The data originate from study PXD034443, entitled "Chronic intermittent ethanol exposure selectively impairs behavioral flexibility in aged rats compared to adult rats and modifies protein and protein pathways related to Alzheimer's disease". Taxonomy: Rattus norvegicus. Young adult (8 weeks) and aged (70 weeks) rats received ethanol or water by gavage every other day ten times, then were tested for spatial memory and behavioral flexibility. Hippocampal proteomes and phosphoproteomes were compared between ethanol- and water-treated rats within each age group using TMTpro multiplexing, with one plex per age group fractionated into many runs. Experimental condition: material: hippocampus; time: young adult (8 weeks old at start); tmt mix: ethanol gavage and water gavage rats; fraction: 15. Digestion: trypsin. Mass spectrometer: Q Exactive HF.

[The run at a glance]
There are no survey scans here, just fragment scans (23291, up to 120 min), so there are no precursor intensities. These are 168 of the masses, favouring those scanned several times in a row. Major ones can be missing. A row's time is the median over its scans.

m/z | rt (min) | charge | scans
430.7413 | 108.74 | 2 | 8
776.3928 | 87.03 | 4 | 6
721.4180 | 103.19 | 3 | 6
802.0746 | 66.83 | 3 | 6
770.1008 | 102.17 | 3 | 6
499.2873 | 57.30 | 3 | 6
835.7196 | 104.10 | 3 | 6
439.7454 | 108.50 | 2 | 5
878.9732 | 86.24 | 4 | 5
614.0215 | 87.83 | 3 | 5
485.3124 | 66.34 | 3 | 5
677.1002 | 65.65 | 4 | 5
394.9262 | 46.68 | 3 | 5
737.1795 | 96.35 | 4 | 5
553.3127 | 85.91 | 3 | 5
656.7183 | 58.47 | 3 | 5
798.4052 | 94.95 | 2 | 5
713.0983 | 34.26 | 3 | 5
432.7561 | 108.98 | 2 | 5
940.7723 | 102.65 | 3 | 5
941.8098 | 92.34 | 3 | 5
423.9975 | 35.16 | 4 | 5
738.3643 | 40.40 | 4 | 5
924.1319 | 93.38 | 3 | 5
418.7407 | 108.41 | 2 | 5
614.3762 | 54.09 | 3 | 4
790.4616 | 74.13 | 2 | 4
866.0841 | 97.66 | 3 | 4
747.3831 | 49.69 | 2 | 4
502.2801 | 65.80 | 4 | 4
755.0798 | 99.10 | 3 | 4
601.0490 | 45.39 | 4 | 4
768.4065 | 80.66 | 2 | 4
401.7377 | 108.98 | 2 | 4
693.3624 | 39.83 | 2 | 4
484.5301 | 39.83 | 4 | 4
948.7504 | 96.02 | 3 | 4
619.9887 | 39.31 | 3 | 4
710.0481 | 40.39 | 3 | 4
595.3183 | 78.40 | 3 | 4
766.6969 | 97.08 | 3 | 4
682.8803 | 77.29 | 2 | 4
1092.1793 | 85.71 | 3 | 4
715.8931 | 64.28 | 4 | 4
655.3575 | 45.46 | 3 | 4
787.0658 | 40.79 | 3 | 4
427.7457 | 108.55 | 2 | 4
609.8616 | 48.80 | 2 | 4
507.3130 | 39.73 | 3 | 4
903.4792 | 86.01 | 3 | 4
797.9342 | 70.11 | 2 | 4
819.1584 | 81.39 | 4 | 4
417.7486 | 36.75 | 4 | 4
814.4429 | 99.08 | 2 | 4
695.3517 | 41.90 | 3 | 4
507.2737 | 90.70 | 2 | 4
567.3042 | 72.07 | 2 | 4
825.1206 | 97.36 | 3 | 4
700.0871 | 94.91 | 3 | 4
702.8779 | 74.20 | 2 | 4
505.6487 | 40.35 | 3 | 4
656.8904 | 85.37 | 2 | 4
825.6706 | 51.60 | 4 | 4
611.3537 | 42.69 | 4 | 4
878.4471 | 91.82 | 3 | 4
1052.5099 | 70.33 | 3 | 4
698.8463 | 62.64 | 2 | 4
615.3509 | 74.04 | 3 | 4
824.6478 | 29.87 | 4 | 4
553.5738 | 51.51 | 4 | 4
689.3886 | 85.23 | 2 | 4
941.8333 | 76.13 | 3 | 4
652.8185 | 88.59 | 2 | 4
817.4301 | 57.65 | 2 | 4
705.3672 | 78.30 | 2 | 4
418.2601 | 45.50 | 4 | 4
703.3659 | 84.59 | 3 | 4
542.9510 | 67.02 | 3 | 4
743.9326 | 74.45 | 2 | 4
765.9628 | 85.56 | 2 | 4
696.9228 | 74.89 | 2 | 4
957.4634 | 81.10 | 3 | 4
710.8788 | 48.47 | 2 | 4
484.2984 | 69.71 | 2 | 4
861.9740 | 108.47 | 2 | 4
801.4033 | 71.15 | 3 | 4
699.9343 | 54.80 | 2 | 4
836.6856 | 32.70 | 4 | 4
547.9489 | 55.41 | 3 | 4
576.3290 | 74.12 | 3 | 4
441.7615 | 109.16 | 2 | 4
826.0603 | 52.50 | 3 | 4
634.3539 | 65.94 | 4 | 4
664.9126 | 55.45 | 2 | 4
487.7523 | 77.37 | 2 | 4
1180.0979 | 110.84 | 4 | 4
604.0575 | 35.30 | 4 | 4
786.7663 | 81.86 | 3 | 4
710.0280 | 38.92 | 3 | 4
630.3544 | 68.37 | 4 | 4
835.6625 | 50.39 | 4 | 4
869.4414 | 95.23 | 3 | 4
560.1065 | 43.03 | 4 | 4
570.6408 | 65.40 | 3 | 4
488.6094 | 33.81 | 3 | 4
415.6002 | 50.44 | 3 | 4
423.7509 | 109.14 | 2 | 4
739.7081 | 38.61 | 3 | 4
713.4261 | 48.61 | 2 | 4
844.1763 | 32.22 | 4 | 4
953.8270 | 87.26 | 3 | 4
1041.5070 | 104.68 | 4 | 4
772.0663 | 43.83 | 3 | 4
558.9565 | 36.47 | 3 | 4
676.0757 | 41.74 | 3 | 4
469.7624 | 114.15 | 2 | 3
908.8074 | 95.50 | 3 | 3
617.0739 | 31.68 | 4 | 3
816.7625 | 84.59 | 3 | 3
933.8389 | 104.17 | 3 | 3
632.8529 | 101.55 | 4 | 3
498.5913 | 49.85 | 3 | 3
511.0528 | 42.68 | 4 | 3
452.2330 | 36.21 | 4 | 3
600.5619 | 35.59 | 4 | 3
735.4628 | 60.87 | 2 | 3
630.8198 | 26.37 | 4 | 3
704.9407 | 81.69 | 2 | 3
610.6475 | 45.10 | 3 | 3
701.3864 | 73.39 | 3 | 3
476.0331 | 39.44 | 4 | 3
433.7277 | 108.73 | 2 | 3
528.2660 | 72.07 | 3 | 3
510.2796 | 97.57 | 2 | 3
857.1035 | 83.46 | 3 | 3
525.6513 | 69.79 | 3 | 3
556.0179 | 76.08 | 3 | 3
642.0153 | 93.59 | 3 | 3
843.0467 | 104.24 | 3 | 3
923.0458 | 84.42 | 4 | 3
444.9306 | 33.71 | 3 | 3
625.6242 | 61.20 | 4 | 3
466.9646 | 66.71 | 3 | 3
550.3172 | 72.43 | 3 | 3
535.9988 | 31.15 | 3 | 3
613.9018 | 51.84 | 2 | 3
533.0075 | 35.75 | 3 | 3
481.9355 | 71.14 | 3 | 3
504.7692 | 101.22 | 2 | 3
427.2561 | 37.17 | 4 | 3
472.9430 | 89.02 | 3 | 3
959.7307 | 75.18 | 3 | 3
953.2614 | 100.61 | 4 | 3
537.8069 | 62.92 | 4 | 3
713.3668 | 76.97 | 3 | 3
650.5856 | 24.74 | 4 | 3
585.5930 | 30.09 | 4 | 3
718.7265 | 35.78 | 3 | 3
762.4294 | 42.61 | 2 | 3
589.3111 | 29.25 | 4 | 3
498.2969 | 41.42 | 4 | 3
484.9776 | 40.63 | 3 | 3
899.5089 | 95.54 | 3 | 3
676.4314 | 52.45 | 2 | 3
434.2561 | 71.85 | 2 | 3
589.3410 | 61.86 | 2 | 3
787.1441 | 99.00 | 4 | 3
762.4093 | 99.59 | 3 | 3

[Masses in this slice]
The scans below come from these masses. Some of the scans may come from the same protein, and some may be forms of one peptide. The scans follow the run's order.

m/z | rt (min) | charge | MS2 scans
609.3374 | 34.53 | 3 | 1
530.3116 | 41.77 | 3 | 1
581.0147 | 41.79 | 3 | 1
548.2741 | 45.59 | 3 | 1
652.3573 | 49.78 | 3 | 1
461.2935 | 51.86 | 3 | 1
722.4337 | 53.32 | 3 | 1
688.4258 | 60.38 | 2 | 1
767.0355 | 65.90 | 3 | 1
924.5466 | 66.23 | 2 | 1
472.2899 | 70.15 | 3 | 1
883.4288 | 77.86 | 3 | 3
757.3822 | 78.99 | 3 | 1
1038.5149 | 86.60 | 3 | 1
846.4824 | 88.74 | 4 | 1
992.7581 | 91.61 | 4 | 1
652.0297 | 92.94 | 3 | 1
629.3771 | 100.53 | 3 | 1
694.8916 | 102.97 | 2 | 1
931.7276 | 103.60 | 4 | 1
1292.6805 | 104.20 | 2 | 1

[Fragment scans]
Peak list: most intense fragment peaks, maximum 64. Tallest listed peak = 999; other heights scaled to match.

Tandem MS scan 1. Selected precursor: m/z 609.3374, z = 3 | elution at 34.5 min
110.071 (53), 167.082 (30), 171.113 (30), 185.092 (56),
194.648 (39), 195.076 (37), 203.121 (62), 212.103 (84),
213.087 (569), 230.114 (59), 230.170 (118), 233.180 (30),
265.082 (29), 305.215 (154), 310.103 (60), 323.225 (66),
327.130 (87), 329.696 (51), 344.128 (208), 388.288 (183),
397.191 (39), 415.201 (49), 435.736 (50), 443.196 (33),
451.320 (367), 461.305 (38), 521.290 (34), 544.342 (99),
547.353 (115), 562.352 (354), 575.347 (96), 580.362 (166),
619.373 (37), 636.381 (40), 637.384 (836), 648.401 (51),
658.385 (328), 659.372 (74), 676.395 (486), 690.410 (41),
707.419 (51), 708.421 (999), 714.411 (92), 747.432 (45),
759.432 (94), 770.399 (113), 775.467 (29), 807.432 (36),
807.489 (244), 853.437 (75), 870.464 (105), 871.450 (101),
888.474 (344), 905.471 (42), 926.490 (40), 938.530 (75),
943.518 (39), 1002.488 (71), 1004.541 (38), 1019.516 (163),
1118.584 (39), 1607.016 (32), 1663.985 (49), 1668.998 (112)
Explained peaks:
ion	m/z
y(1) +K[TMTpro]	451.32
y(2) +E	580.36
y(3) +G	637.38
y(4) +A	708.42
y(5) +V	807.49
y(6) +M	938.53
b(2) +EK[TMTpro]	562.35
b(3) +N	676.40
b(5) +PD	888.47
b(6) +M	1019.52
b(7) +V	1118.58
y(3)-H2O	619.37
y(4)-H2O	690.41
b(2)-H2O	544.34
b(3)-H2O	658.39
b(3)-NH3	659.37
b(3)-H2O^2	329.70
b(5)-H2O	870.46
b(5)-NH3	871.45
b(5)-H2O^2	435.74
b(6)-NH3	1002.49
a(3)	648.40
int(VA)	171.11
int(PD-CO)	185.09
int(NP)	212.10
int(PD)	213.09
int(NPD)	327.13
int(PDM)	344.13
int(PDMV)	443.20
int(K[TMTpro]N)	547.35
int(K[TMTpro]NPD)	759.43
tag ion	305.22
Possible sequences:
- EK[TMTpro]NPDMVAGEK[TMTpro]: near certain, 99%

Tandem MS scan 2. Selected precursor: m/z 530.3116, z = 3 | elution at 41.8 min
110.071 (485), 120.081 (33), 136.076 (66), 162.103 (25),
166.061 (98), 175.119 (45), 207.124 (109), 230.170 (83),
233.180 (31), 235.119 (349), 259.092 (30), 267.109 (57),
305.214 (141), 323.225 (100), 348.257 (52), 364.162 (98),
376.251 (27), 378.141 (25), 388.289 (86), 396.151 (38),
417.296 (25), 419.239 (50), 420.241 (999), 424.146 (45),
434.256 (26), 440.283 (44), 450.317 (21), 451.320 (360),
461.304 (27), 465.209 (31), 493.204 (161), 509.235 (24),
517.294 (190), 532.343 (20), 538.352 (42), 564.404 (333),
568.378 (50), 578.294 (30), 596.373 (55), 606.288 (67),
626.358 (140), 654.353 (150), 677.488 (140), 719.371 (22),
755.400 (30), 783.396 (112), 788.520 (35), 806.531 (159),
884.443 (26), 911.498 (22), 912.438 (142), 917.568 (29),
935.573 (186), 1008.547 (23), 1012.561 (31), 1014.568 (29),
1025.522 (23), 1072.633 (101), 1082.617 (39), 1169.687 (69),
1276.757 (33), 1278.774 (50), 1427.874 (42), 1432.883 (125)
Explained peaks:
ion	m/z
y(1) +K[TMTpro]	451.32
y(2) +L	564.40
y(3) +I	677.49
y(4) +E	806.53
y(5) +E	935.57
y(6) +H	1072.63
y(7) +P	1169.69
b(1) +[TMTpro]-D	420.24
b(2) +P	517.29
b(3) +H	654.35
b(4) +E	783.40
b(5) +E	912.44
b(6) +I	1025.52
y(4)-H2O	788.52
y(5)-H2O	917.57
a(3)	626.36
a(4)	755.40
a(5)	884.44
int(PH-CO)	207.12
int(PH)	235.12
int(EE)	259.09
int(HE)	267.11
int(PHE)	364.16
int(HEE-H2O)	378.14
int(HEE)	396.15
int(PHEE)	493.20
int(HEEI)	509.24
int(PHEEI)	606.29
int(PHEEIL)	719.37
Imm-H	110.07
tag ion	305.21
Possible sequences:
- [TMTpro]-DPHEEILK[TMTpro]: near certain, 99%

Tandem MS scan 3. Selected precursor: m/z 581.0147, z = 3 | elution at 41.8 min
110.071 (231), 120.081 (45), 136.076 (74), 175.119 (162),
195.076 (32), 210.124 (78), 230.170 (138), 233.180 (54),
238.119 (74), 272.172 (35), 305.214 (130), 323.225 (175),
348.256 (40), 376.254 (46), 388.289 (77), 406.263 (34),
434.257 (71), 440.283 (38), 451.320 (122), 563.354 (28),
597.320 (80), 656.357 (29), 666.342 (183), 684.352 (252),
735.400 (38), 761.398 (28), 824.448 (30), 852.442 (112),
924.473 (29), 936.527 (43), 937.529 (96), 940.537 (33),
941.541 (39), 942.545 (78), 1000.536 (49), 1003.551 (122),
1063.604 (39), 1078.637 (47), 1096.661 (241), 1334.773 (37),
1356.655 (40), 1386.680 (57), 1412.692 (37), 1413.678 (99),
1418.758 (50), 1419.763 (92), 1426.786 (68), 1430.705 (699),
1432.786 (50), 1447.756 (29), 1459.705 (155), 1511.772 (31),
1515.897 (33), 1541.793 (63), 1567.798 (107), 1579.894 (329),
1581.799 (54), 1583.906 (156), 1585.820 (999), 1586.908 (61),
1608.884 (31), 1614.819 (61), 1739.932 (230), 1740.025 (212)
Explained peaks:
ion	m/z
y(1) +R	175.12
y(2) +P	272.17
y(6)	1078.64
b(1) +[TMTpro]-T	406.26
b(6)	924.47
tag ion	305.21
Possible sequences:
- [TMTpro]-TSGITC[Carbamidomethyl]IK[TMTpro]PR: very likely, 90%

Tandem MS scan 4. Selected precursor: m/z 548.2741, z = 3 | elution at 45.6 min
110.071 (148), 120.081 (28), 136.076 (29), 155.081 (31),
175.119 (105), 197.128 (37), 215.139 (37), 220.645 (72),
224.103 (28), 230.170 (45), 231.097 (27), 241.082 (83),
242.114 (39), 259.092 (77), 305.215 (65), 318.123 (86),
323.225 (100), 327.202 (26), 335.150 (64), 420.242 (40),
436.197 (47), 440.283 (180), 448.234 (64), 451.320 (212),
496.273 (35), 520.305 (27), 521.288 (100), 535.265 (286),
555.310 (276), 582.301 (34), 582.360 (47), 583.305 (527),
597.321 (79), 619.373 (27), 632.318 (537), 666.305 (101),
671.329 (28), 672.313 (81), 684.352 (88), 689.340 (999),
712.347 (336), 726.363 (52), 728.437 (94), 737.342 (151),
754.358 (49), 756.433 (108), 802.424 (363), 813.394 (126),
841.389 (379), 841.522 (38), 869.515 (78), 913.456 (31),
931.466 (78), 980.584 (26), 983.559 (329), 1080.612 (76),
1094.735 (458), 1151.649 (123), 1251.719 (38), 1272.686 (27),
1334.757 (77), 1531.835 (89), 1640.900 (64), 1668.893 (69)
Explained peaks:
ion	m/z
y(1) +R	175.12
y(2) +C[Carbamidomethyl]	335.15
y(3) +I	448.23
y(4) +S	535.27
y(5) +P	632.32
y(6) +G	689.34
y(7) +I	802.42
y(8) +E	931.47
b(1) +[TMTpro]-D	420.24
b(2) +Y	583.31
b(3) +E	712.35
b(4) +E	841.39
y(2)-NH3	318.12
y(6)-H2O	671.33
y(6)-NH3	672.31
y(8)-H2O	913.46
a(2)	555.31
a(3)	684.35
a(4)	813.39
int(GP)	155.08
int(GPS-H2O)	224.10
int(EE-CO)	231.10
int(EE-H2O)	241.08
int(GPS)	242.11
int(EE)	259.09
Imm-Y	136.08
tag ion	305.22
Possible sequences:
- [TMTpro]-DYEEIGPSIC[Carbamidomethyl]R: near certain, 99%

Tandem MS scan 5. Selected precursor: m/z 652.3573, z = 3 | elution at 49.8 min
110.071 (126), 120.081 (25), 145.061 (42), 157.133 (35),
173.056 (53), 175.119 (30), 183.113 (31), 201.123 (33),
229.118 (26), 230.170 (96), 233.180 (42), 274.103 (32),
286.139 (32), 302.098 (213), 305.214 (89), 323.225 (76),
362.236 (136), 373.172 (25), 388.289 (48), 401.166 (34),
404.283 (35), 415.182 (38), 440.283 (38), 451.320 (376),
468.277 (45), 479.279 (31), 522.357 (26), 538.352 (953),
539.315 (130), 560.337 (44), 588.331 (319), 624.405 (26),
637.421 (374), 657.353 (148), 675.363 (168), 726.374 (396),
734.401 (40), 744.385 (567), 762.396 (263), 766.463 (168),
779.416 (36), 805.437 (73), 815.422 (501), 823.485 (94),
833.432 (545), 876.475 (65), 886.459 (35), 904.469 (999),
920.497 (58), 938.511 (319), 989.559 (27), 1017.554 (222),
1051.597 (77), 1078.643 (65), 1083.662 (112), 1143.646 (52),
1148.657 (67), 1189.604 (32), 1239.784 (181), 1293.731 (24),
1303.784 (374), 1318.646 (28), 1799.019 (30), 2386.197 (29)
Explained peaks:
ion	m/z
y(1) +K[TMTpro]	451.32
y(2) +S	538.35
y(3) +V	637.42
y(4) +E	766.46
y(5) +G	823.49
y(6) +N[Deamidated]	938.51
y(7) +L	1051.60
b(1) +[TMTpro]-G	362.24
b(3) +PE	588.33
b(4) +S	675.36
b(5) +S	762.40
b(6) +A	833.43
b(7) +A	904.47
b(8) +L	1017.55
b(10) +N[Deamidated]G	1189.60
b(11) +E	1318.65
y(6)-H2O	920.50
b(4)-H2O	657.35
b(5)-H2O	744.39
b(6)-H2O	815.42
b(7)-H2O	886.46
a(3)	560.34
a(5)	734.40
a(6)	805.44
a(7)	876.48
a(8)	989.56
int(N[Deamidated]G-CO)	145.06
int(N[Deamidated]G)	173.06
int(LN[Deamidated]-CO)	201.12
int(LN[Deamidated])	229.12
int(LN[Deamidated]G)	286.14
int(N[Deamidated]GE)	302.10
int(GEVS)	373.17
int(PESS)	401.17
int(LN[Deamidated]GE)	415.18
tag ion	305.21
Possible sequences:
- [TMTpro]-GPESSAALN[Deamidated]GEVSK[TMTpro]: near certain, 99%

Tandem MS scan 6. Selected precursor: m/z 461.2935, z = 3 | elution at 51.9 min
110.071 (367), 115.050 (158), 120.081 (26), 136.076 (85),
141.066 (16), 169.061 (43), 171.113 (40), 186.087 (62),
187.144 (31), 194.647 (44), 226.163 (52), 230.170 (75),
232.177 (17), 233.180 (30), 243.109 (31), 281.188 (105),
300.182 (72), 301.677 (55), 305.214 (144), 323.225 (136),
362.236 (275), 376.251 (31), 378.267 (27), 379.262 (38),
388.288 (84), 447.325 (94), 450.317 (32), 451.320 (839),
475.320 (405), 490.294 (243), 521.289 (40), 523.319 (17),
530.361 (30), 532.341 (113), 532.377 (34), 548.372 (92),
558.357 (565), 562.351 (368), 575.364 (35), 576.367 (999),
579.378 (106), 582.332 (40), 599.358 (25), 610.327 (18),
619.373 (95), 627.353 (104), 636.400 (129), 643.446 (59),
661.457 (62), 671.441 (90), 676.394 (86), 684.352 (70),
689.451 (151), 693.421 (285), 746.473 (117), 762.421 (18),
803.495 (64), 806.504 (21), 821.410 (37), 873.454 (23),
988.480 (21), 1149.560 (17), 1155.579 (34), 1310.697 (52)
Explained peaks:
ion	m/z
y(1) +K[TMTpro]	451.32
y(1)^2	226.16
y(2) +Q	579.38
y(3) +G	636.40
y(4) +G	693.42
y(5) +L	806.50
b(1) +[TMTpro]-G	362.24
b(2) +L	475.32
b(3) +T	576.37
b(4) +L	689.45
b(5) +G	746.47
b(6) +G	803.50
y(2)-NH3	562.35
y(3)-NH3	619.37
y(4)-NH3	676.39
b(3)-H2O	558.36
b(4)-H2O	671.44
a(2)	447.33
a(3)	548.37
a(4)	661.46
int(GG)	115.05
int(LG)	171.11
int(GQ)	186.09
int(GGQ)	243.11
tag ion	305.21
Possible sequences:
- [TMTpro]-GLTLGGQK[TMTpro]: near certain, 99%

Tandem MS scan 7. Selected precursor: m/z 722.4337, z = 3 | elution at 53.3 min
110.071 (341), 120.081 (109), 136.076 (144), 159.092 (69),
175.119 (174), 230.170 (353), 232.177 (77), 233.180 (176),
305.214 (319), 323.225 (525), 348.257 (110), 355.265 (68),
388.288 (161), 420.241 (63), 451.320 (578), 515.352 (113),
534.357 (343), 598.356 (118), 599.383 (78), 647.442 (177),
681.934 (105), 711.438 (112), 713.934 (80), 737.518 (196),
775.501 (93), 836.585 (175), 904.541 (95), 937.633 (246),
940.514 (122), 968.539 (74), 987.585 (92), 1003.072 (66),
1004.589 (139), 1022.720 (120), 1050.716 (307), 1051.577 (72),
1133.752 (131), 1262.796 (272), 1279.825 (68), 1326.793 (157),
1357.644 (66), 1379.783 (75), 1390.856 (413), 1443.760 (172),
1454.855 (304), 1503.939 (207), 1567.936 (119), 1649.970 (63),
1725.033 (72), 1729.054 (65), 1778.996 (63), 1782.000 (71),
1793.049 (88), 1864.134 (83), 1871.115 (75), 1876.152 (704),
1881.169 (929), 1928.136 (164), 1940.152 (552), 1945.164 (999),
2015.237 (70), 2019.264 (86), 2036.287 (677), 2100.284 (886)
Explained peaks:
ion	m/z
y(1) +K[TMTpro]	451.32
y(2) +M[Oxidation]	598.36
y(3) +L	711.44
y(5) +EQ	968.54
b(1) +[TMTpro]-K[TMTpro]	737.52
b(2) +V	836.59
b(3) +T	937.63
b(4) +L	1050.72
b(5)^2 +M[Oxidation]	599.38
b(6) +E	1326.79
b(7) +Q	1454.86
b(8) +L	1567.94
y(2)-CH4SO	534.36
y(3)-CH4SO	647.44
y(4)-CH4SO	775.50
y(5)-CH4SO	904.54
y(6)-CH4SO	1051.58
b(5)-CH4SO	1133.75
b(6)-CH4SO	1262.80
b(7)-CH4SO	1390.86
b(8)-CH4SO	1503.94
a(4)	1022.72
tag ion	305.21
Possible sequences:
- [TMTpro]-K[TMTpro]VTLM[Oxidation]EQLM[Oxidation]K[TMTpro]: near certain, 99%

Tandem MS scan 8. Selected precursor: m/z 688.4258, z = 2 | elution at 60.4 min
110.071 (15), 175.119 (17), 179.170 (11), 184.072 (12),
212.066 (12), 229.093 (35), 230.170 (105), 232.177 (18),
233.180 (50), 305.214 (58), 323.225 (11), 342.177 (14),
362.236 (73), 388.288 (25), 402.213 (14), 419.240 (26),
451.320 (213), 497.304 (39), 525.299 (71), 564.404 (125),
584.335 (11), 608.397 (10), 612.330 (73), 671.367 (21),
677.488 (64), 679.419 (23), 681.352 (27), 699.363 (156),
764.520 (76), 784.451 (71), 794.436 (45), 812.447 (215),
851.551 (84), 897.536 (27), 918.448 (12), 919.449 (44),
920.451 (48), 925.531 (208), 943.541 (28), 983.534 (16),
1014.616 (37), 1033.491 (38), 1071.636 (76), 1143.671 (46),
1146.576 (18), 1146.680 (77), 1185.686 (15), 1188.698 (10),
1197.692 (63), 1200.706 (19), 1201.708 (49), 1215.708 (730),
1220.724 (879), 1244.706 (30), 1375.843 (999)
Explained peaks:
ion	m/z
y(1) +K[TMTpro]	451.32
y(2) +L	564.40
y(3) +L	677.49
y(4) +S	764.52
y(5) +S	851.55
y(6) +Y	1014.62
b(1) +[TMTpro]-G	362.24
b(2) +Y	525.30
b(3) +S	612.33
b(4) +S	699.36
b(5) +L	812.45
b(6) +L	925.53
b(4)-H2O	681.35
b(5)-H2O	794.44
a(2)	497.30
a(3)	584.34
a(4)	671.37
a(5)	784.45
a(6)	897.54
parent-H2O^2	679.42
parent	1375.84
tag ion	305.21
Possible sequences:
- [TMTpro]-GYSSLLK[TMTpro]: near certain, 99%

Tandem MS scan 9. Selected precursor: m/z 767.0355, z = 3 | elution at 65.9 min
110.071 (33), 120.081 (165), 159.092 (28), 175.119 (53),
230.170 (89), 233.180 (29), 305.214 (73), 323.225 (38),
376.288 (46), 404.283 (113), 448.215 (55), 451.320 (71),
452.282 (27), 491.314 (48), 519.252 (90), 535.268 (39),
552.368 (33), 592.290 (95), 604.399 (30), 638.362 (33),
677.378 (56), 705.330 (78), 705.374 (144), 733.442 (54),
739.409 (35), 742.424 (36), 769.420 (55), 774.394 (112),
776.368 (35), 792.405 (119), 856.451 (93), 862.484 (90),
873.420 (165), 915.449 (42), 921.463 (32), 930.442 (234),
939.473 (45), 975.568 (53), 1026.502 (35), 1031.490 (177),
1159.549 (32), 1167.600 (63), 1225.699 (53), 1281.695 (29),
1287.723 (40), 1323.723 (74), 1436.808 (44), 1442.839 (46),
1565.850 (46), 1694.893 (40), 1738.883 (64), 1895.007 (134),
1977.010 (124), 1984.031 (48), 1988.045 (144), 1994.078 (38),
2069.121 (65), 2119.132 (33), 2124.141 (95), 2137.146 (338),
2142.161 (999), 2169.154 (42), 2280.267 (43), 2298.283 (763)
Explained peaks:
ion	m/z
y(1) +R	175.12
y(4) +GSE	448.22
y(5) +A	519.25
y(6) +W	705.33
y(7) +A	776.37
y(8) +P	873.42
y(9) +G	930.44
y(10) +T	1031.49
y(11) +Q	1159.55
b(2) +[TMTpro]-DD	535.27
b(3) +G	592.29
b(4) +I	705.37
b(5) +S	792.41
b(6) +F	939.47
b(7) +S	1026.50
b(5)-H2O	774.39
b(6)-H2O	921.46
a(4)	677.38
Imm-F	120.08
Imm-W	159.09
tag ion	305.21
Possible sequences:
- [TMTpro]-DDGISFSNQTGPAWAGSER: near certain, 99%

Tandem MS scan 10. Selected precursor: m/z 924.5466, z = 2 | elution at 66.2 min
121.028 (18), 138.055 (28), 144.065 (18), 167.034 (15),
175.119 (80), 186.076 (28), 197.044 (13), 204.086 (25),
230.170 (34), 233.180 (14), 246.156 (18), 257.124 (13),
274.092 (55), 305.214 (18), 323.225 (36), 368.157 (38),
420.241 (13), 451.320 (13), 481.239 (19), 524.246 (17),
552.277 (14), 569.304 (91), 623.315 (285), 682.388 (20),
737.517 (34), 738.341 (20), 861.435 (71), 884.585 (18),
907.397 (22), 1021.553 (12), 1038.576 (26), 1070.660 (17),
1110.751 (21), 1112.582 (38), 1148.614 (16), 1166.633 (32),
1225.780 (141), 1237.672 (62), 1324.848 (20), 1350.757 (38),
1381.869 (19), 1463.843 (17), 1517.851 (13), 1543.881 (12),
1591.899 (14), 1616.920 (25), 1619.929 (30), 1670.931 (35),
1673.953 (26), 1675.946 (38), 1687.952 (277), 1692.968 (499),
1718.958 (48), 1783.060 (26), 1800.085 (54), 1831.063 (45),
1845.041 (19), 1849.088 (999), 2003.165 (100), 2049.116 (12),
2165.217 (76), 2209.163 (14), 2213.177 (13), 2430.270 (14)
Explained peaks:
ion	m/z
y(1) +R	175.12
y(4) +GYE	524.25
y(5) +V	623.32
y(6) +D	738.34
b(1) +[TMTpro]-K[TMTpro]	737.52
b(2) +F	884.59
b(4) +II	1110.75
b(5) +D	1225.78
b(6) +V	1324.85
b(7) +G	1381.87
tag ion	305.21
Possible sequences:
- [TMTpro]-K[TMTpro]FIIDVGYER: near certain, 99%

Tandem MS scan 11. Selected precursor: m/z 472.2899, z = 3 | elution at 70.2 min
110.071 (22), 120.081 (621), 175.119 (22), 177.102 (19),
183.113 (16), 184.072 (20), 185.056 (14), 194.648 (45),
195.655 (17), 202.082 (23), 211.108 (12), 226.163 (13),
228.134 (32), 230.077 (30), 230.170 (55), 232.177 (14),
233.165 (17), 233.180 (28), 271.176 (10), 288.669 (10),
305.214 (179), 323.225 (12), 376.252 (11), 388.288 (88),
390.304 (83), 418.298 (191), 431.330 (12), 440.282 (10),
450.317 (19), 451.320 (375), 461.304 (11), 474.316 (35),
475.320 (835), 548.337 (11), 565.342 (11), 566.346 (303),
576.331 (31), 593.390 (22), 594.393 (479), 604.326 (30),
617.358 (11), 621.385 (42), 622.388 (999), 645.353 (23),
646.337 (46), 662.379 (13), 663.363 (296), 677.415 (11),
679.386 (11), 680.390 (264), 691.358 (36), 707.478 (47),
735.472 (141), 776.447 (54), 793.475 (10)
Explained peaks:
ion	m/z
y(1) +K[TMTpro]	451.32
y(1)^2	226.16
y(2) +D	566.35
y(3) +N	680.39
y(4) +L	793.48
b(1) +[TMTpro]-I	418.30
b(2) +G	475.32
b(3) +F	622.39
b(4) +L	735.47
y(2)-H2O	548.34
y(3)-H2O	662.38
y(3)-NH3	663.36
y(4)-NH3	776.45
a(1)	390.30
a(3)	594.39
a(4)	707.48
int(ND-CO)	202.08
int(LN)	228.13
int(ND)	230.08
Imm-F	120.08
tag ion	305.21
Possible sequences:
- [TMTpro]-IGFLNDK[TMTpro]: near certain, 99%

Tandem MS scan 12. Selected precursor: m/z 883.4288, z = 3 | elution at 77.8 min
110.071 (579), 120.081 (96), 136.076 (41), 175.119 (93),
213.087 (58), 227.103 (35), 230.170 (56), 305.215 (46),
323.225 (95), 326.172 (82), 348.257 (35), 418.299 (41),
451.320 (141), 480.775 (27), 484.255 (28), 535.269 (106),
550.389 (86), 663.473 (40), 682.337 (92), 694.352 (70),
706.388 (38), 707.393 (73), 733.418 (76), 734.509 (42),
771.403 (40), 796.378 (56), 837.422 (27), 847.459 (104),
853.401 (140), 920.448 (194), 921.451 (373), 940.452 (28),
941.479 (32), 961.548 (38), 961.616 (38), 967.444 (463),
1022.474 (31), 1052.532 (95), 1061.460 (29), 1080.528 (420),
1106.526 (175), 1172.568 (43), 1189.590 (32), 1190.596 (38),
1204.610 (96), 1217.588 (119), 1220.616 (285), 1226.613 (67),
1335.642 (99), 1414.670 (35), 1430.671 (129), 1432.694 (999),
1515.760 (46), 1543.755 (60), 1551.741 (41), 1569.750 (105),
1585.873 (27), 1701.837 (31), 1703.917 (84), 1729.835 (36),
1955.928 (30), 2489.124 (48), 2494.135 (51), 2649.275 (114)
Explained peaks:
ion	m/z
y(1) +R	175.12
y(6)	694.35
y(8) +PE	920.45
y(9) +W	1106.53
b(2) +[TMTpro]-DD	535.27
b(3) +F	682.34
b(4) +N	796.38
b(5) +G	853.40
b(6) +N	967.44
b(7) +L	1080.53
b(8) +H	1217.59
y(12)-NH3	1414.67
a(7)	1052.53
a(8)	1189.59
int(PDL)	326.17
Imm-H	110.07
Imm-F	120.08
Imm-Y	136.08
tag ion	305.22
a(8)+i	1190.60
Possible sequences:
- [TMTpro]-DDFNGNLHPDLWPEVYGAER: near certain, 99%

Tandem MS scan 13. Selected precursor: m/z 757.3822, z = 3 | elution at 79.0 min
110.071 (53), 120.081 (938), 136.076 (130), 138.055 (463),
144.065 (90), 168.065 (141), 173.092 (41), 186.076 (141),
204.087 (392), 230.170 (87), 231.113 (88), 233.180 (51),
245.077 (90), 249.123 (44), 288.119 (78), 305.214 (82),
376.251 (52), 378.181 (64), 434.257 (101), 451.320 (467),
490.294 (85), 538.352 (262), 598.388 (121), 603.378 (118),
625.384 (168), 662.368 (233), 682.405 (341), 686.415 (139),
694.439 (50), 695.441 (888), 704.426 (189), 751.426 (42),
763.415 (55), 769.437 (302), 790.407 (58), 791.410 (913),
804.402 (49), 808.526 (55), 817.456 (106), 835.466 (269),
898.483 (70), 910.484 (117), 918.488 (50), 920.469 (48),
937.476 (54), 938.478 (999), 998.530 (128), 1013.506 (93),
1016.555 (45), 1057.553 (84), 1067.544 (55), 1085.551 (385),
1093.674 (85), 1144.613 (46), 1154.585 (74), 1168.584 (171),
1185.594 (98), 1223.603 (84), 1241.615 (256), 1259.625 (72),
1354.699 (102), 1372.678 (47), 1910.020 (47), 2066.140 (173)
Explained peaks:
ion	m/z
y(1) +K[TMTpro]	451.32
y(2) +S	538.35
y(3) +S	625.38
y(4) +G	682.41
y(5) +S	769.44
y(6) +E	898.48
y(7) +D	1013.51
y(9) +TA	1185.59
b(1) +[TMTpro]-E	434.26
b(3) +ID	662.37
b(4) +E	791.41
b(5) +F	938.48
b(6) +F	1085.55
y(5)-H2O	751.43
b(5)-H2O	920.47
b(6)-H2O	1067.54
b(7)-H2O	1168.58
a(4)	763.42
a(5)	910.48
a(6)	1057.55
int(TA)	173.09
int(FT-H2O)	231.11
int(DE)	245.08
int(FT)	249.12
int(TAD)	288.12
Imm-F	120.08
tag ion	305.21
Possible sequences:
- [TMTpro]-EIDEFFTADESGSSK[TMTpro]: near certain, 99%

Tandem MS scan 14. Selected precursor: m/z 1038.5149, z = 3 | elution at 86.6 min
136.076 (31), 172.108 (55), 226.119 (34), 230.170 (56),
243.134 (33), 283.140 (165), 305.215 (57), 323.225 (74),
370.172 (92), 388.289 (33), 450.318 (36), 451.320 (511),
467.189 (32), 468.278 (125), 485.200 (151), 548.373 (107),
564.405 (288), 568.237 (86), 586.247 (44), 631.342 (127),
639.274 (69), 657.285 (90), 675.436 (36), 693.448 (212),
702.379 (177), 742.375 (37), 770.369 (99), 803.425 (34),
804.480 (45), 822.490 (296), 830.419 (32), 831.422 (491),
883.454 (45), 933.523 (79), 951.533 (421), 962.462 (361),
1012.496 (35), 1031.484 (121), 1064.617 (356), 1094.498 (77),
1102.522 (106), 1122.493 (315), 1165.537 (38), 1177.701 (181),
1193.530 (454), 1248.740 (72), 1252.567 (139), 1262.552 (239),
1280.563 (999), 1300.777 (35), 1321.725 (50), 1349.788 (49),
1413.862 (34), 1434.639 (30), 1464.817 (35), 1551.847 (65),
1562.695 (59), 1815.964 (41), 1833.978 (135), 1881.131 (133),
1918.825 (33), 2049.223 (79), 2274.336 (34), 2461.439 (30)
Explained peaks:
ion	m/z
y(1) +K[TMTpro]	451.32
y(2) +L	564.41
y(3) +E	693.45
y(4) +E	822.49
y(5) +E	951.53
y(6) +L	1064.62
y(7) +L	1177.70
y(8) +A	1248.74
y(9) +T	1349.79
y(10) +D	1464.82
y(11) +S	1551.85
y(14) +PGQ	1833.98
b(1) +[TMTpro]-Y	468.28
b(2) +Y	631.34
b(3) +A	702.38
b(4) +E	831.42
b(5) +M	962.46
b(6) +C[Carbamidomethyl]	1122.49
b(7) +A	1193.53
b(8) +S	1280.56
b(10) +PG	1434.64
b(11) +Q	1562.70
y(3)-H2O	675.44
y(4)-H2O	804.48
y(5)-H2O	933.52
y(14)-H2O	1815.96
b(8)-H2O	1262.55
b(15)-H2O	1918.83
a(4)	803.43
a(6)	1094.50
a(7)	1165.54
a(8)	1252.57
int(LE)	243.13
int(PGQ)	283.14
int(SPGQ)	370.17
int(PGQSD)	485.20
int(PGQSDT)	586.25
Imm-Y	136.08
tag ion	305.22
Possible sequences:
- [TMTpro]-YYAEMC[Carbamidomethyl]ASPGQSDTALLEEELK[TMTpro]: near certain, 99%

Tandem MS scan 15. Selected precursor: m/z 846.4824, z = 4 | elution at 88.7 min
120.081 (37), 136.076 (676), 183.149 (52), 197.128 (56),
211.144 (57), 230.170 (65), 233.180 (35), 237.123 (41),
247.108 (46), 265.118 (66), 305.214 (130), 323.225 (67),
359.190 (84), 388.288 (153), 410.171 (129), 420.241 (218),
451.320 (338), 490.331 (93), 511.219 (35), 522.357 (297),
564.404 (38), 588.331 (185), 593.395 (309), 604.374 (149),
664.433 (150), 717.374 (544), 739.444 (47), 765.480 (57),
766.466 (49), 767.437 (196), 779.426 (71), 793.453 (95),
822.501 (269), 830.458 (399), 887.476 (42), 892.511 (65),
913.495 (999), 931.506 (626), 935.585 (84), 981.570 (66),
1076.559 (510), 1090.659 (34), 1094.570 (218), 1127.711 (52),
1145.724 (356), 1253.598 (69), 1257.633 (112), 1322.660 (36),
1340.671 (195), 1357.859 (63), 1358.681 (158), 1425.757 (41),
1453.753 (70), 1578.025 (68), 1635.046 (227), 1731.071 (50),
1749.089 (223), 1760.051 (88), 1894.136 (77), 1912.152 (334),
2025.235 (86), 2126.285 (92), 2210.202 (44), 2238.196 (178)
Explained peaks:
ion	m/z
y(1) +K[TMTpro]	451.32
y(2) +A	522.36
y(3) +A	593.40
y(4) +A	664.43
y(5) +T	765.48
y(6) +G	822.50
y(7) +L	935.59
y(9) +PL	1145.72
y(10) +K[TMTpro]	1578.03
y(11) +G	1635.05
y(12) +N	1749.09
y(13) +Y	1912.15
y(14) +L	2025.24
y(15) +T	2126.29
b(1) +[TMTpro]-D	420.24
b(3) +PA	588.33
b(4) +E	717.37
b(5) +L	830.46
b(6) +T	931.51
b(7) +Y	1094.57
b(8) +Y	1257.63
b(9) +T	1358.68
b(14)	2238.20
y(9)-H2O	1127.71
y(12)-H2O	1731.07
y(13)-H2O	1894.14
b(6)-H2O	913.50
b(7)-H2O	1076.56
b(9)-H2O	1340.67
b(10)-H2O	1453.75
a(14)	2210.20
int(PL-CO)	183.15
int(PL)	211.14
int(TY-CO)	237.12
int(TY-H2O)	247.11
int(TY)	265.12
int(GK[TMTpro])	490.33
int(NGK[TMTpro])	604.37
int(YNGK[TMTpro])	767.44
Imm-Y	136.08
tag ion	305.21
Possible sequences:
- [TMTpro]-DPAELTYYTLYNGK[TMTpro]PLLGTAAAK[TMTpro]: near certain, 99%

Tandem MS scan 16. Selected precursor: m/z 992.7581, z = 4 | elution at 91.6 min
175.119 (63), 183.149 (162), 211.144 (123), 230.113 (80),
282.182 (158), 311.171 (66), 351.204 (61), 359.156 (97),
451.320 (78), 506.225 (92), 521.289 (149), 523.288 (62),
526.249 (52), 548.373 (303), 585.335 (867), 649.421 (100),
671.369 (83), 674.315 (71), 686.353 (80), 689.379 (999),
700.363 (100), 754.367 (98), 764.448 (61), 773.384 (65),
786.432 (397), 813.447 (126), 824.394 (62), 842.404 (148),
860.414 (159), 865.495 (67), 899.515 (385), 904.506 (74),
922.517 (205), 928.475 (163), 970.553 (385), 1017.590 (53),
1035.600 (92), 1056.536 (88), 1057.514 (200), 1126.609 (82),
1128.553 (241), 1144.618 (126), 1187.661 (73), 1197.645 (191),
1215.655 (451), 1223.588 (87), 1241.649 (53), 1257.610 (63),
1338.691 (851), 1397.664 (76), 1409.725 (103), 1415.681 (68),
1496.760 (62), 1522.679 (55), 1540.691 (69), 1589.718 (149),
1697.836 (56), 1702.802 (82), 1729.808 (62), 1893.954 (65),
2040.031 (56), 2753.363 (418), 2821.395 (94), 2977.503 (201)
Explained peaks:
ion	m/z
y(1) +R	175.12
y(5)	585.34
y(6) +D	700.36
y(7) +I	813.45
y(8) +D	928.48
y(9) +E	1057.51
y(10) +A	1128.55
y(11) +L	1241.65
y(12) +P	1338.69
y(13) +A	1409.73
y(14) +S	1496.76
y(16) +NS	1697.84
y(18) +PV	1893.95
y(27)	2753.36
b(2) +[TMTpro]-SE	521.29
b(4) +PA	689.38
b(5) +P	786.43
b(6) +L	899.52
b(7) +A	970.55
b(9) +SS	1144.62
b(10) +A	1215.66
b(4)-H2O	671.37
b(9)-H2O	1126.61
b(10)-H2O	1197.65
a(10)	1187.66
int(PL-CO)	183.15
int(PL)	211.14
int(APL)	282.18
int(PVN)	311.17
int(PPAGSL)	523.29
int(PLAED)	526.25
Possible sequences:
- [TMTpro]-SEPAPLASSAPPAGSLYSSPVNSSAPLAEDIDPELAR: near certain, 99%

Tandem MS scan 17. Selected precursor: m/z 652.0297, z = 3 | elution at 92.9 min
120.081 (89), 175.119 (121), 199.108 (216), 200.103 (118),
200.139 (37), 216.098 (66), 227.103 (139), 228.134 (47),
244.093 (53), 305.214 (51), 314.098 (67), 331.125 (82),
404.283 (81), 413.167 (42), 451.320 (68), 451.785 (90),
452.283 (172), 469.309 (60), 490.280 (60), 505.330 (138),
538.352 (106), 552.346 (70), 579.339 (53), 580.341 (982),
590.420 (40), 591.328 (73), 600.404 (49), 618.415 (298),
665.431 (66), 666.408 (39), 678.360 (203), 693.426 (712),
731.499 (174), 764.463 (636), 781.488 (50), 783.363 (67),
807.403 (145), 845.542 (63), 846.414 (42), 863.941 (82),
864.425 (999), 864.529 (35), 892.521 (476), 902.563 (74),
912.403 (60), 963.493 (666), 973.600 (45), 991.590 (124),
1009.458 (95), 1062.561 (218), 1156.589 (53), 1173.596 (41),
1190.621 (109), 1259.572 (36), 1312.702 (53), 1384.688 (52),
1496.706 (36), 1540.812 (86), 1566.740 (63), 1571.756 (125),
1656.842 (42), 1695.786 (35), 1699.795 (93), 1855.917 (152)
Explained peaks:
ion	m/z
y(1) +R	175.12
y(4) +AML	490.28
y(5) +T	591.33
y(6) +S	678.36
y(7) +E	807.40
y(8) +G	864.43
y(9) +V	963.49
y(10) +V	1062.56
y(11) +Q	1190.62
b(1) +[TMTpro]-F	452.28
b(2) +Q	580.34
b(3) +I	693.43
b(4) +A	764.46
b(5) +Q	892.52
b(6) +V	991.59
y(8)-H2O	846.41
y(11)-NH3	1173.60
a(2)	552.35
a(3)	665.43
a(5)	864.53
int(AQ)	200.10
int(QV-CO)	200.14
int(QV)	228.13
Imm-F	120.08
tag ion	305.21
Possible sequences:
- [TMTpro]-FQIAQVVGESTAMLR: near certain, 99%

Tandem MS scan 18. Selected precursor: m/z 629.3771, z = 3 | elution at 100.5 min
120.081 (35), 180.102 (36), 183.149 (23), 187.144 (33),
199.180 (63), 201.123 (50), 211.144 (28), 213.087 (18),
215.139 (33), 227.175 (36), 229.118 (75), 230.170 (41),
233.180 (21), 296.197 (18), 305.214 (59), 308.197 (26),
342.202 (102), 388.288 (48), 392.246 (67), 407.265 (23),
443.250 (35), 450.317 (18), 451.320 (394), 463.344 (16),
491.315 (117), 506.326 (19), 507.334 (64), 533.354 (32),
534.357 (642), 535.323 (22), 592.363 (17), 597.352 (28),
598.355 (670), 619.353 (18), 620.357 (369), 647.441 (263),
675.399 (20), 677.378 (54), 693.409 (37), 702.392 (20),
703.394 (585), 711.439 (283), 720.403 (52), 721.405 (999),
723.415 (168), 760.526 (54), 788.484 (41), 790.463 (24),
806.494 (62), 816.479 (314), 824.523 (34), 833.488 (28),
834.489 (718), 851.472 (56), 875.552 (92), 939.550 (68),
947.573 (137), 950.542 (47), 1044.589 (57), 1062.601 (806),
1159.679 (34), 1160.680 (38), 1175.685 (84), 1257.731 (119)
Explained peaks:
ion	m/z
y(1) +K[TMTpro]	451.32
y(2) +M[Oxidation]	598.36
y(3) +I	711.44
y(4) +L	824.52
y(5) +D	939.55
b(1) +[TMTpro]-S	392.25
b(2) +V	491.32
b(3) +E	620.36
b(4) +T	721.41
b(5) +L	834.49
b(6) +L	947.57
b(7) +D	1062.60
b(8) +L	1175.69
y(2)-CH4SO	534.36
y(3)-CH4SO	647.44
y(4)-CH4SO	760.53
y(5)-CH4SO	875.55
b(4)-H2O	703.39
b(5)-H2O	816.48
b(7)-H2O	1044.59
a(3)	592.36
a(4)	693.41
a(5)	806.49
int(TL-CO)	187.14
int(LL-CO)	199.18
int(VE-CO)	201.12
int(TL)	215.14
int(LL)	227.18
int(VE)	229.12
int(LLD)	342.20
int(VETL)	443.25
tag ion	305.21
Possible sequences:
- [TMTpro]-SVETLLDLIM[Oxidation]K[TMTpro]: near certain, 99%

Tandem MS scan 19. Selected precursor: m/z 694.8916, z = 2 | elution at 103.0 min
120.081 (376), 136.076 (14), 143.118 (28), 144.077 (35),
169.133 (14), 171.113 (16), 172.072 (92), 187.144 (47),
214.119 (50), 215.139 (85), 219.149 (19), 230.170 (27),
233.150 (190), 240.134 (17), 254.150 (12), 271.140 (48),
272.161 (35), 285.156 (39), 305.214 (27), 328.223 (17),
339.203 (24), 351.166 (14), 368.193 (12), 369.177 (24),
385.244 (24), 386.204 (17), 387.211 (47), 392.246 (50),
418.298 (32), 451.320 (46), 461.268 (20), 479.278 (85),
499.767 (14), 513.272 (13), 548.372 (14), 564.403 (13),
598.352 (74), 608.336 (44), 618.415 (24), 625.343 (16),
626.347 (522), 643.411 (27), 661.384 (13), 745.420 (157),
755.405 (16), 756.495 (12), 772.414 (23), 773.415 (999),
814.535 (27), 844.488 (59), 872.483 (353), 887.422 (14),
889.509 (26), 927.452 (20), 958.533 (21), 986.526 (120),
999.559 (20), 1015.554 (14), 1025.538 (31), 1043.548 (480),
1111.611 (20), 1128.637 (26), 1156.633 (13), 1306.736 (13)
Explained peaks:
ion	m/z
y(2) +TL	233.15
b(1) +[TMTpro]-S	392.25
b(2) +S	479.28
b(3) +F	626.35
b(4) +F	773.42
b(5) +V	872.48
b(6) +N	986.53
b(7) +G	1043.55
b(8) +L	1156.63
y(2)-H2O	215.14
y(3)-H2O	328.22
y(4)-H2O	385.24
y(7)-H2O	745.42
b(2)-H2O	461.27
b(3)-H2O	608.34
b(4)-H2O	755.41
b(7)-H2O	1025.54
a(3)	598.35
a(5)	844.49
a(6)	958.53
a(7)	1015.55
a(8)	1128.64
int(GL-CO)	143.12
int(NG-CO)	144.08
int(GL)	171.11
int(NG)	172.07
int(VN)	214.12
int(GLT-H2O)	254.15
int(VNG)	271.14
int(GLT)	272.16
int(NGL)	285.16
int(NGLT)	386.20
Imm-F	120.08
tag ion	305.21
Possible sequences:
- [TMTpro]-SSFFVNGLTL: near certain, 99%

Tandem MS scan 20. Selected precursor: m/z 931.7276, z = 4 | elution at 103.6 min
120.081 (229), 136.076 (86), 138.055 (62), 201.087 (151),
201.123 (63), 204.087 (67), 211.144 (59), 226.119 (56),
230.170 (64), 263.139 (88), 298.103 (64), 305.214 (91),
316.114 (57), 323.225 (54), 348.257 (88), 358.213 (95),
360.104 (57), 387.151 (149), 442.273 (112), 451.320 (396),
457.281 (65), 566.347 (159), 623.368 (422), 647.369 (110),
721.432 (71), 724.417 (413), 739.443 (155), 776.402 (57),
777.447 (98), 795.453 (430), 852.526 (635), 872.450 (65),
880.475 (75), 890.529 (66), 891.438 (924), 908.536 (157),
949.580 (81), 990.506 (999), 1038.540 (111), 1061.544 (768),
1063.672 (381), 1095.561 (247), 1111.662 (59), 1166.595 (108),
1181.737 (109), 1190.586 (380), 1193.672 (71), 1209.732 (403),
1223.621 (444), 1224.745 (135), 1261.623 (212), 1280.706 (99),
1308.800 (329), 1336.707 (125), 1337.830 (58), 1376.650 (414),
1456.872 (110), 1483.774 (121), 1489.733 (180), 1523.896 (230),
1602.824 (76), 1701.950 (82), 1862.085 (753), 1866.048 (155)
Explained peaks:
ion	m/z
y(1) +K[TMTpro]	451.32
y(2) +D	566.35
y(3) +G	623.37
y(4) +T	724.42
y(5) +A	795.45
y(6) +L	908.54
y(9) +GDL	1193.67
y(10) +S	1280.71
b(4)	647.37
b(6) +ED	891.44
b(7) +V	990.51
b(8) +A	1061.54
b(9) +E	1190.59
b(10) +A	1261.62
b(11) +D	1376.65
b(12) +I	1489.73
b(13) +I	1602.82
y(5)-H2O	777.45
y(6)-H2O	890.53
int(AE)	201.09
int(IS)	201.12
int(EAD-H2O)	298.10
int(EAD)	316.11
int(DED)	360.10
int(AEAD)	387.15
Imm-F	120.08
Imm-Y	136.08
tag ion	305.21
Possible sequences:
- [TMTpro]-GAVDEDVAEADIISTVEFNYSGDLLATGDK[TMTpro] as its M+1 isotope: near certain, 98%

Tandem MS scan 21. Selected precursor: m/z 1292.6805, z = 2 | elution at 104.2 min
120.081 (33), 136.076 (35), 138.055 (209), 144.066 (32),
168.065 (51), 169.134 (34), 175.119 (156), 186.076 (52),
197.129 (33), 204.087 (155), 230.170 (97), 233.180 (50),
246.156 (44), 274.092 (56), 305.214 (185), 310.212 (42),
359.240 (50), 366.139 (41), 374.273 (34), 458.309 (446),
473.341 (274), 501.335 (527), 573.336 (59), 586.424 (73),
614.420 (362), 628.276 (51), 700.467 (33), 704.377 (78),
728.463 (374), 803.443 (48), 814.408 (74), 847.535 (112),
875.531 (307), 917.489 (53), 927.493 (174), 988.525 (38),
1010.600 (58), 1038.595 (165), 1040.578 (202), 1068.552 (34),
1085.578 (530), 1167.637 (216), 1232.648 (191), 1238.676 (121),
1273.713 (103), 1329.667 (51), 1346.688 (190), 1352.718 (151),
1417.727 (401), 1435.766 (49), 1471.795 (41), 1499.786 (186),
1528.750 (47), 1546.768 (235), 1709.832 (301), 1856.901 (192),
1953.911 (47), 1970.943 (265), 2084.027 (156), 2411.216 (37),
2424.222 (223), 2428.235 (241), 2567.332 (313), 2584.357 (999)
Explained peaks:
ion	m/z
y(1) +R	175.12
y(2) +A	246.16
y(3) +I	359.24
y(4) +V	458.31
y(5) +D	573.34
y(6) +M	704.38
y(7) +V	803.44
y(8) +N	917.49
y(9) +A	988.53
y(10) +P	1085.58
y(11) +F	1232.65
y(12) +N	1346.69
y(13) +A	1417.73
y(14) +E	1546.77
y(15) +Y	1709.83
y(16) +F	1856.90
y(17) +N	1970.94
y(18) +L	2084.03
b(2) +[TMTpro]-PV	501.34
b(3) +L	614.42
b(4) +N	728.46
b(5) +F	875.53
b(6) +Y	1038.60
b(7) +E	1167.64
b(8) +A	1238.68
b(9) +N	1352.72
b(10) +F	1499.79
y(10)-NH3	1068.55
y(12)-NH3	1329.67
y(14)-H2O	1528.75
y(17)-NH3	1953.91
a(1)	374.27
a(2)	473.34
a(3)	586.42
a(4)	700.47
a(5)	847.54
a(6)	1010.60
a(10)	1471.80
parent	2584.36
int(PANVMD)	628.28
Imm-F	120.08
Imm-Y	136.08
tag ion	305.21
Possible sequences:
- [TMTpro]-PVLNFYEANFPANVMDVIAR: near certain, 99%

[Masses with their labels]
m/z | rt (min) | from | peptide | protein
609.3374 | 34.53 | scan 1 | EK[TMTpro]NPDMVAGEK[TMTpro] | Eif2s2
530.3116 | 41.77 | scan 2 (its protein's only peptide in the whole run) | [TMTpro]-DPHEEILK[TMTpro] | Cetn3 (rests on one peptide)
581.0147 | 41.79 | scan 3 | [TMTpro]-TSGITC[Carbamidomethyl]IK[TMTpro]PR | Reln
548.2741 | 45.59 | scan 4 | [TMTpro]-DYEEIGPSIC[Carbamidomethyl]R | Actr3
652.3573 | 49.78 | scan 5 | [TMTpro]-GPESSAALN[Deamidated]GEVSK[TMTpro] | RIKEN cDNA D430041D05 gene like (A0A8I6GJS5)
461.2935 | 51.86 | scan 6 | [TMTpro]-GLTLGGQK[TMTpro] | Pfn1
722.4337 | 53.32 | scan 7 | [TMTpro]-K[TMTpro]VTLM[Oxidation]EQLM[Oxidation]K[TMTpro] | Pgm2l1
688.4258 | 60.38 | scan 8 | [TMTpro]-GYSSLLK[TMTpro] | Ddx5
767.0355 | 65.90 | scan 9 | [TMTpro]-DDGISFSNQTGPAWAGSER | Eif2s2
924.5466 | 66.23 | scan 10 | [TMTpro]-K[TMTpro]FIIDVGYER | a variant or close relative of Actr3
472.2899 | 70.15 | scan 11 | [TMTpro]-IGFLNDK[TMTpro] | Nt5c3b
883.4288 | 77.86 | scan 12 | [TMTpro]-DDFNGNLHPDLWPEVYGAER | Reln
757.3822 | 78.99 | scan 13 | [TMTpro]-EIDEFFTADESGSSK[TMTpro] | Ube3b
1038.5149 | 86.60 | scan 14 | [TMTpro]-YYAEMC[Carbamidomethyl]ASPGQSDTALLEEELK[TMTpro] | Pgm2l1
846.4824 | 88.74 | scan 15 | [TMTpro]-DPAELTYYTLYNGK[TMTpro]PLLGTAAAK[TMTpro] | RIKEN cDNA D430041D05 gene like (A0A8I6GJS5)
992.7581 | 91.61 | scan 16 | [TMTpro]-SEPAPLASSAPPAGSLYSSPVNSSAPLAEDIDPELAR | Hgs
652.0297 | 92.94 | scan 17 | [TMTpro]-FQIAQVVGESTAMLR | Nt5c3b
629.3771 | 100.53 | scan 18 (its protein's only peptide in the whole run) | [TMTpro]-SVETLLDLIM[Oxidation]K[TMTpro] | Rab27b (rests on one peptide)
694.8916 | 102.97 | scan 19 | [TMTpro]-SSFFVNGLTL | Pfn1
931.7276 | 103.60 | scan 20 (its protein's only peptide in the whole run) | [TMTpro]-GAVDEDVAEADIISTVEFNYSGDLLATGDK[TMTpro] as its M+1 isotope | Ppp2r2d (rests on one peptide)
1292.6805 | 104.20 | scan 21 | [TMTpro]-PVLNFYEANFPANVMDVIAR | Ddx5

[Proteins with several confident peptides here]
- Scans 1 and 9: 2 peptides of Eukaryotic translation initiation factor 2 subunit 2 (Eif2s2, A6KI11). These scans cover residues 154-172 and 189-199 of its 333 residues.
- Scans 3 and 12: 2 peptides of Reelin (Reln, P58751). These scans cover residues 1518-1527 and 1808-1827 of its 3462 residues.
- Scans 4 and 10: 2 peptides of Actin-related protein 3 (Actr3, Q4V7C7) or of its close relatives.
- Scans 5 and 15: 2 peptides of RIKEN cDNA D430041D05 gene like (G2, A0A8I6GJS5). These scans cover residues 1424-1446 and 1679-1692 of its 2148 residues.
- Scans 6 and 19: 2 peptides of Profilin-1 (Pfn1, P62963). These scans cover residues 57-70 of its 140 residues.
- Scans 7 and 14: 2 peptides of RCG40012, isoform CRA_a (Pgm2l1, A6I6M0). These scans cover residues 467-476 and 577-598 of its 621 residues.
- Scans 8 and 21: 2 peptides of Probable ATP-dependent RNA helicase DDX5 (Ddx5, A0A8I6G4Y3). These scans cover residues 94-113 and 519-525 of its 617 residues.
- Scans 11 and 17: 2 peptides of 7-methylguanosine phosphate-specific 5'-nucleotidase (Nt5c3b, Q6AYP7). These scans cover residues 121-135 and 250-256 of its 300 residues.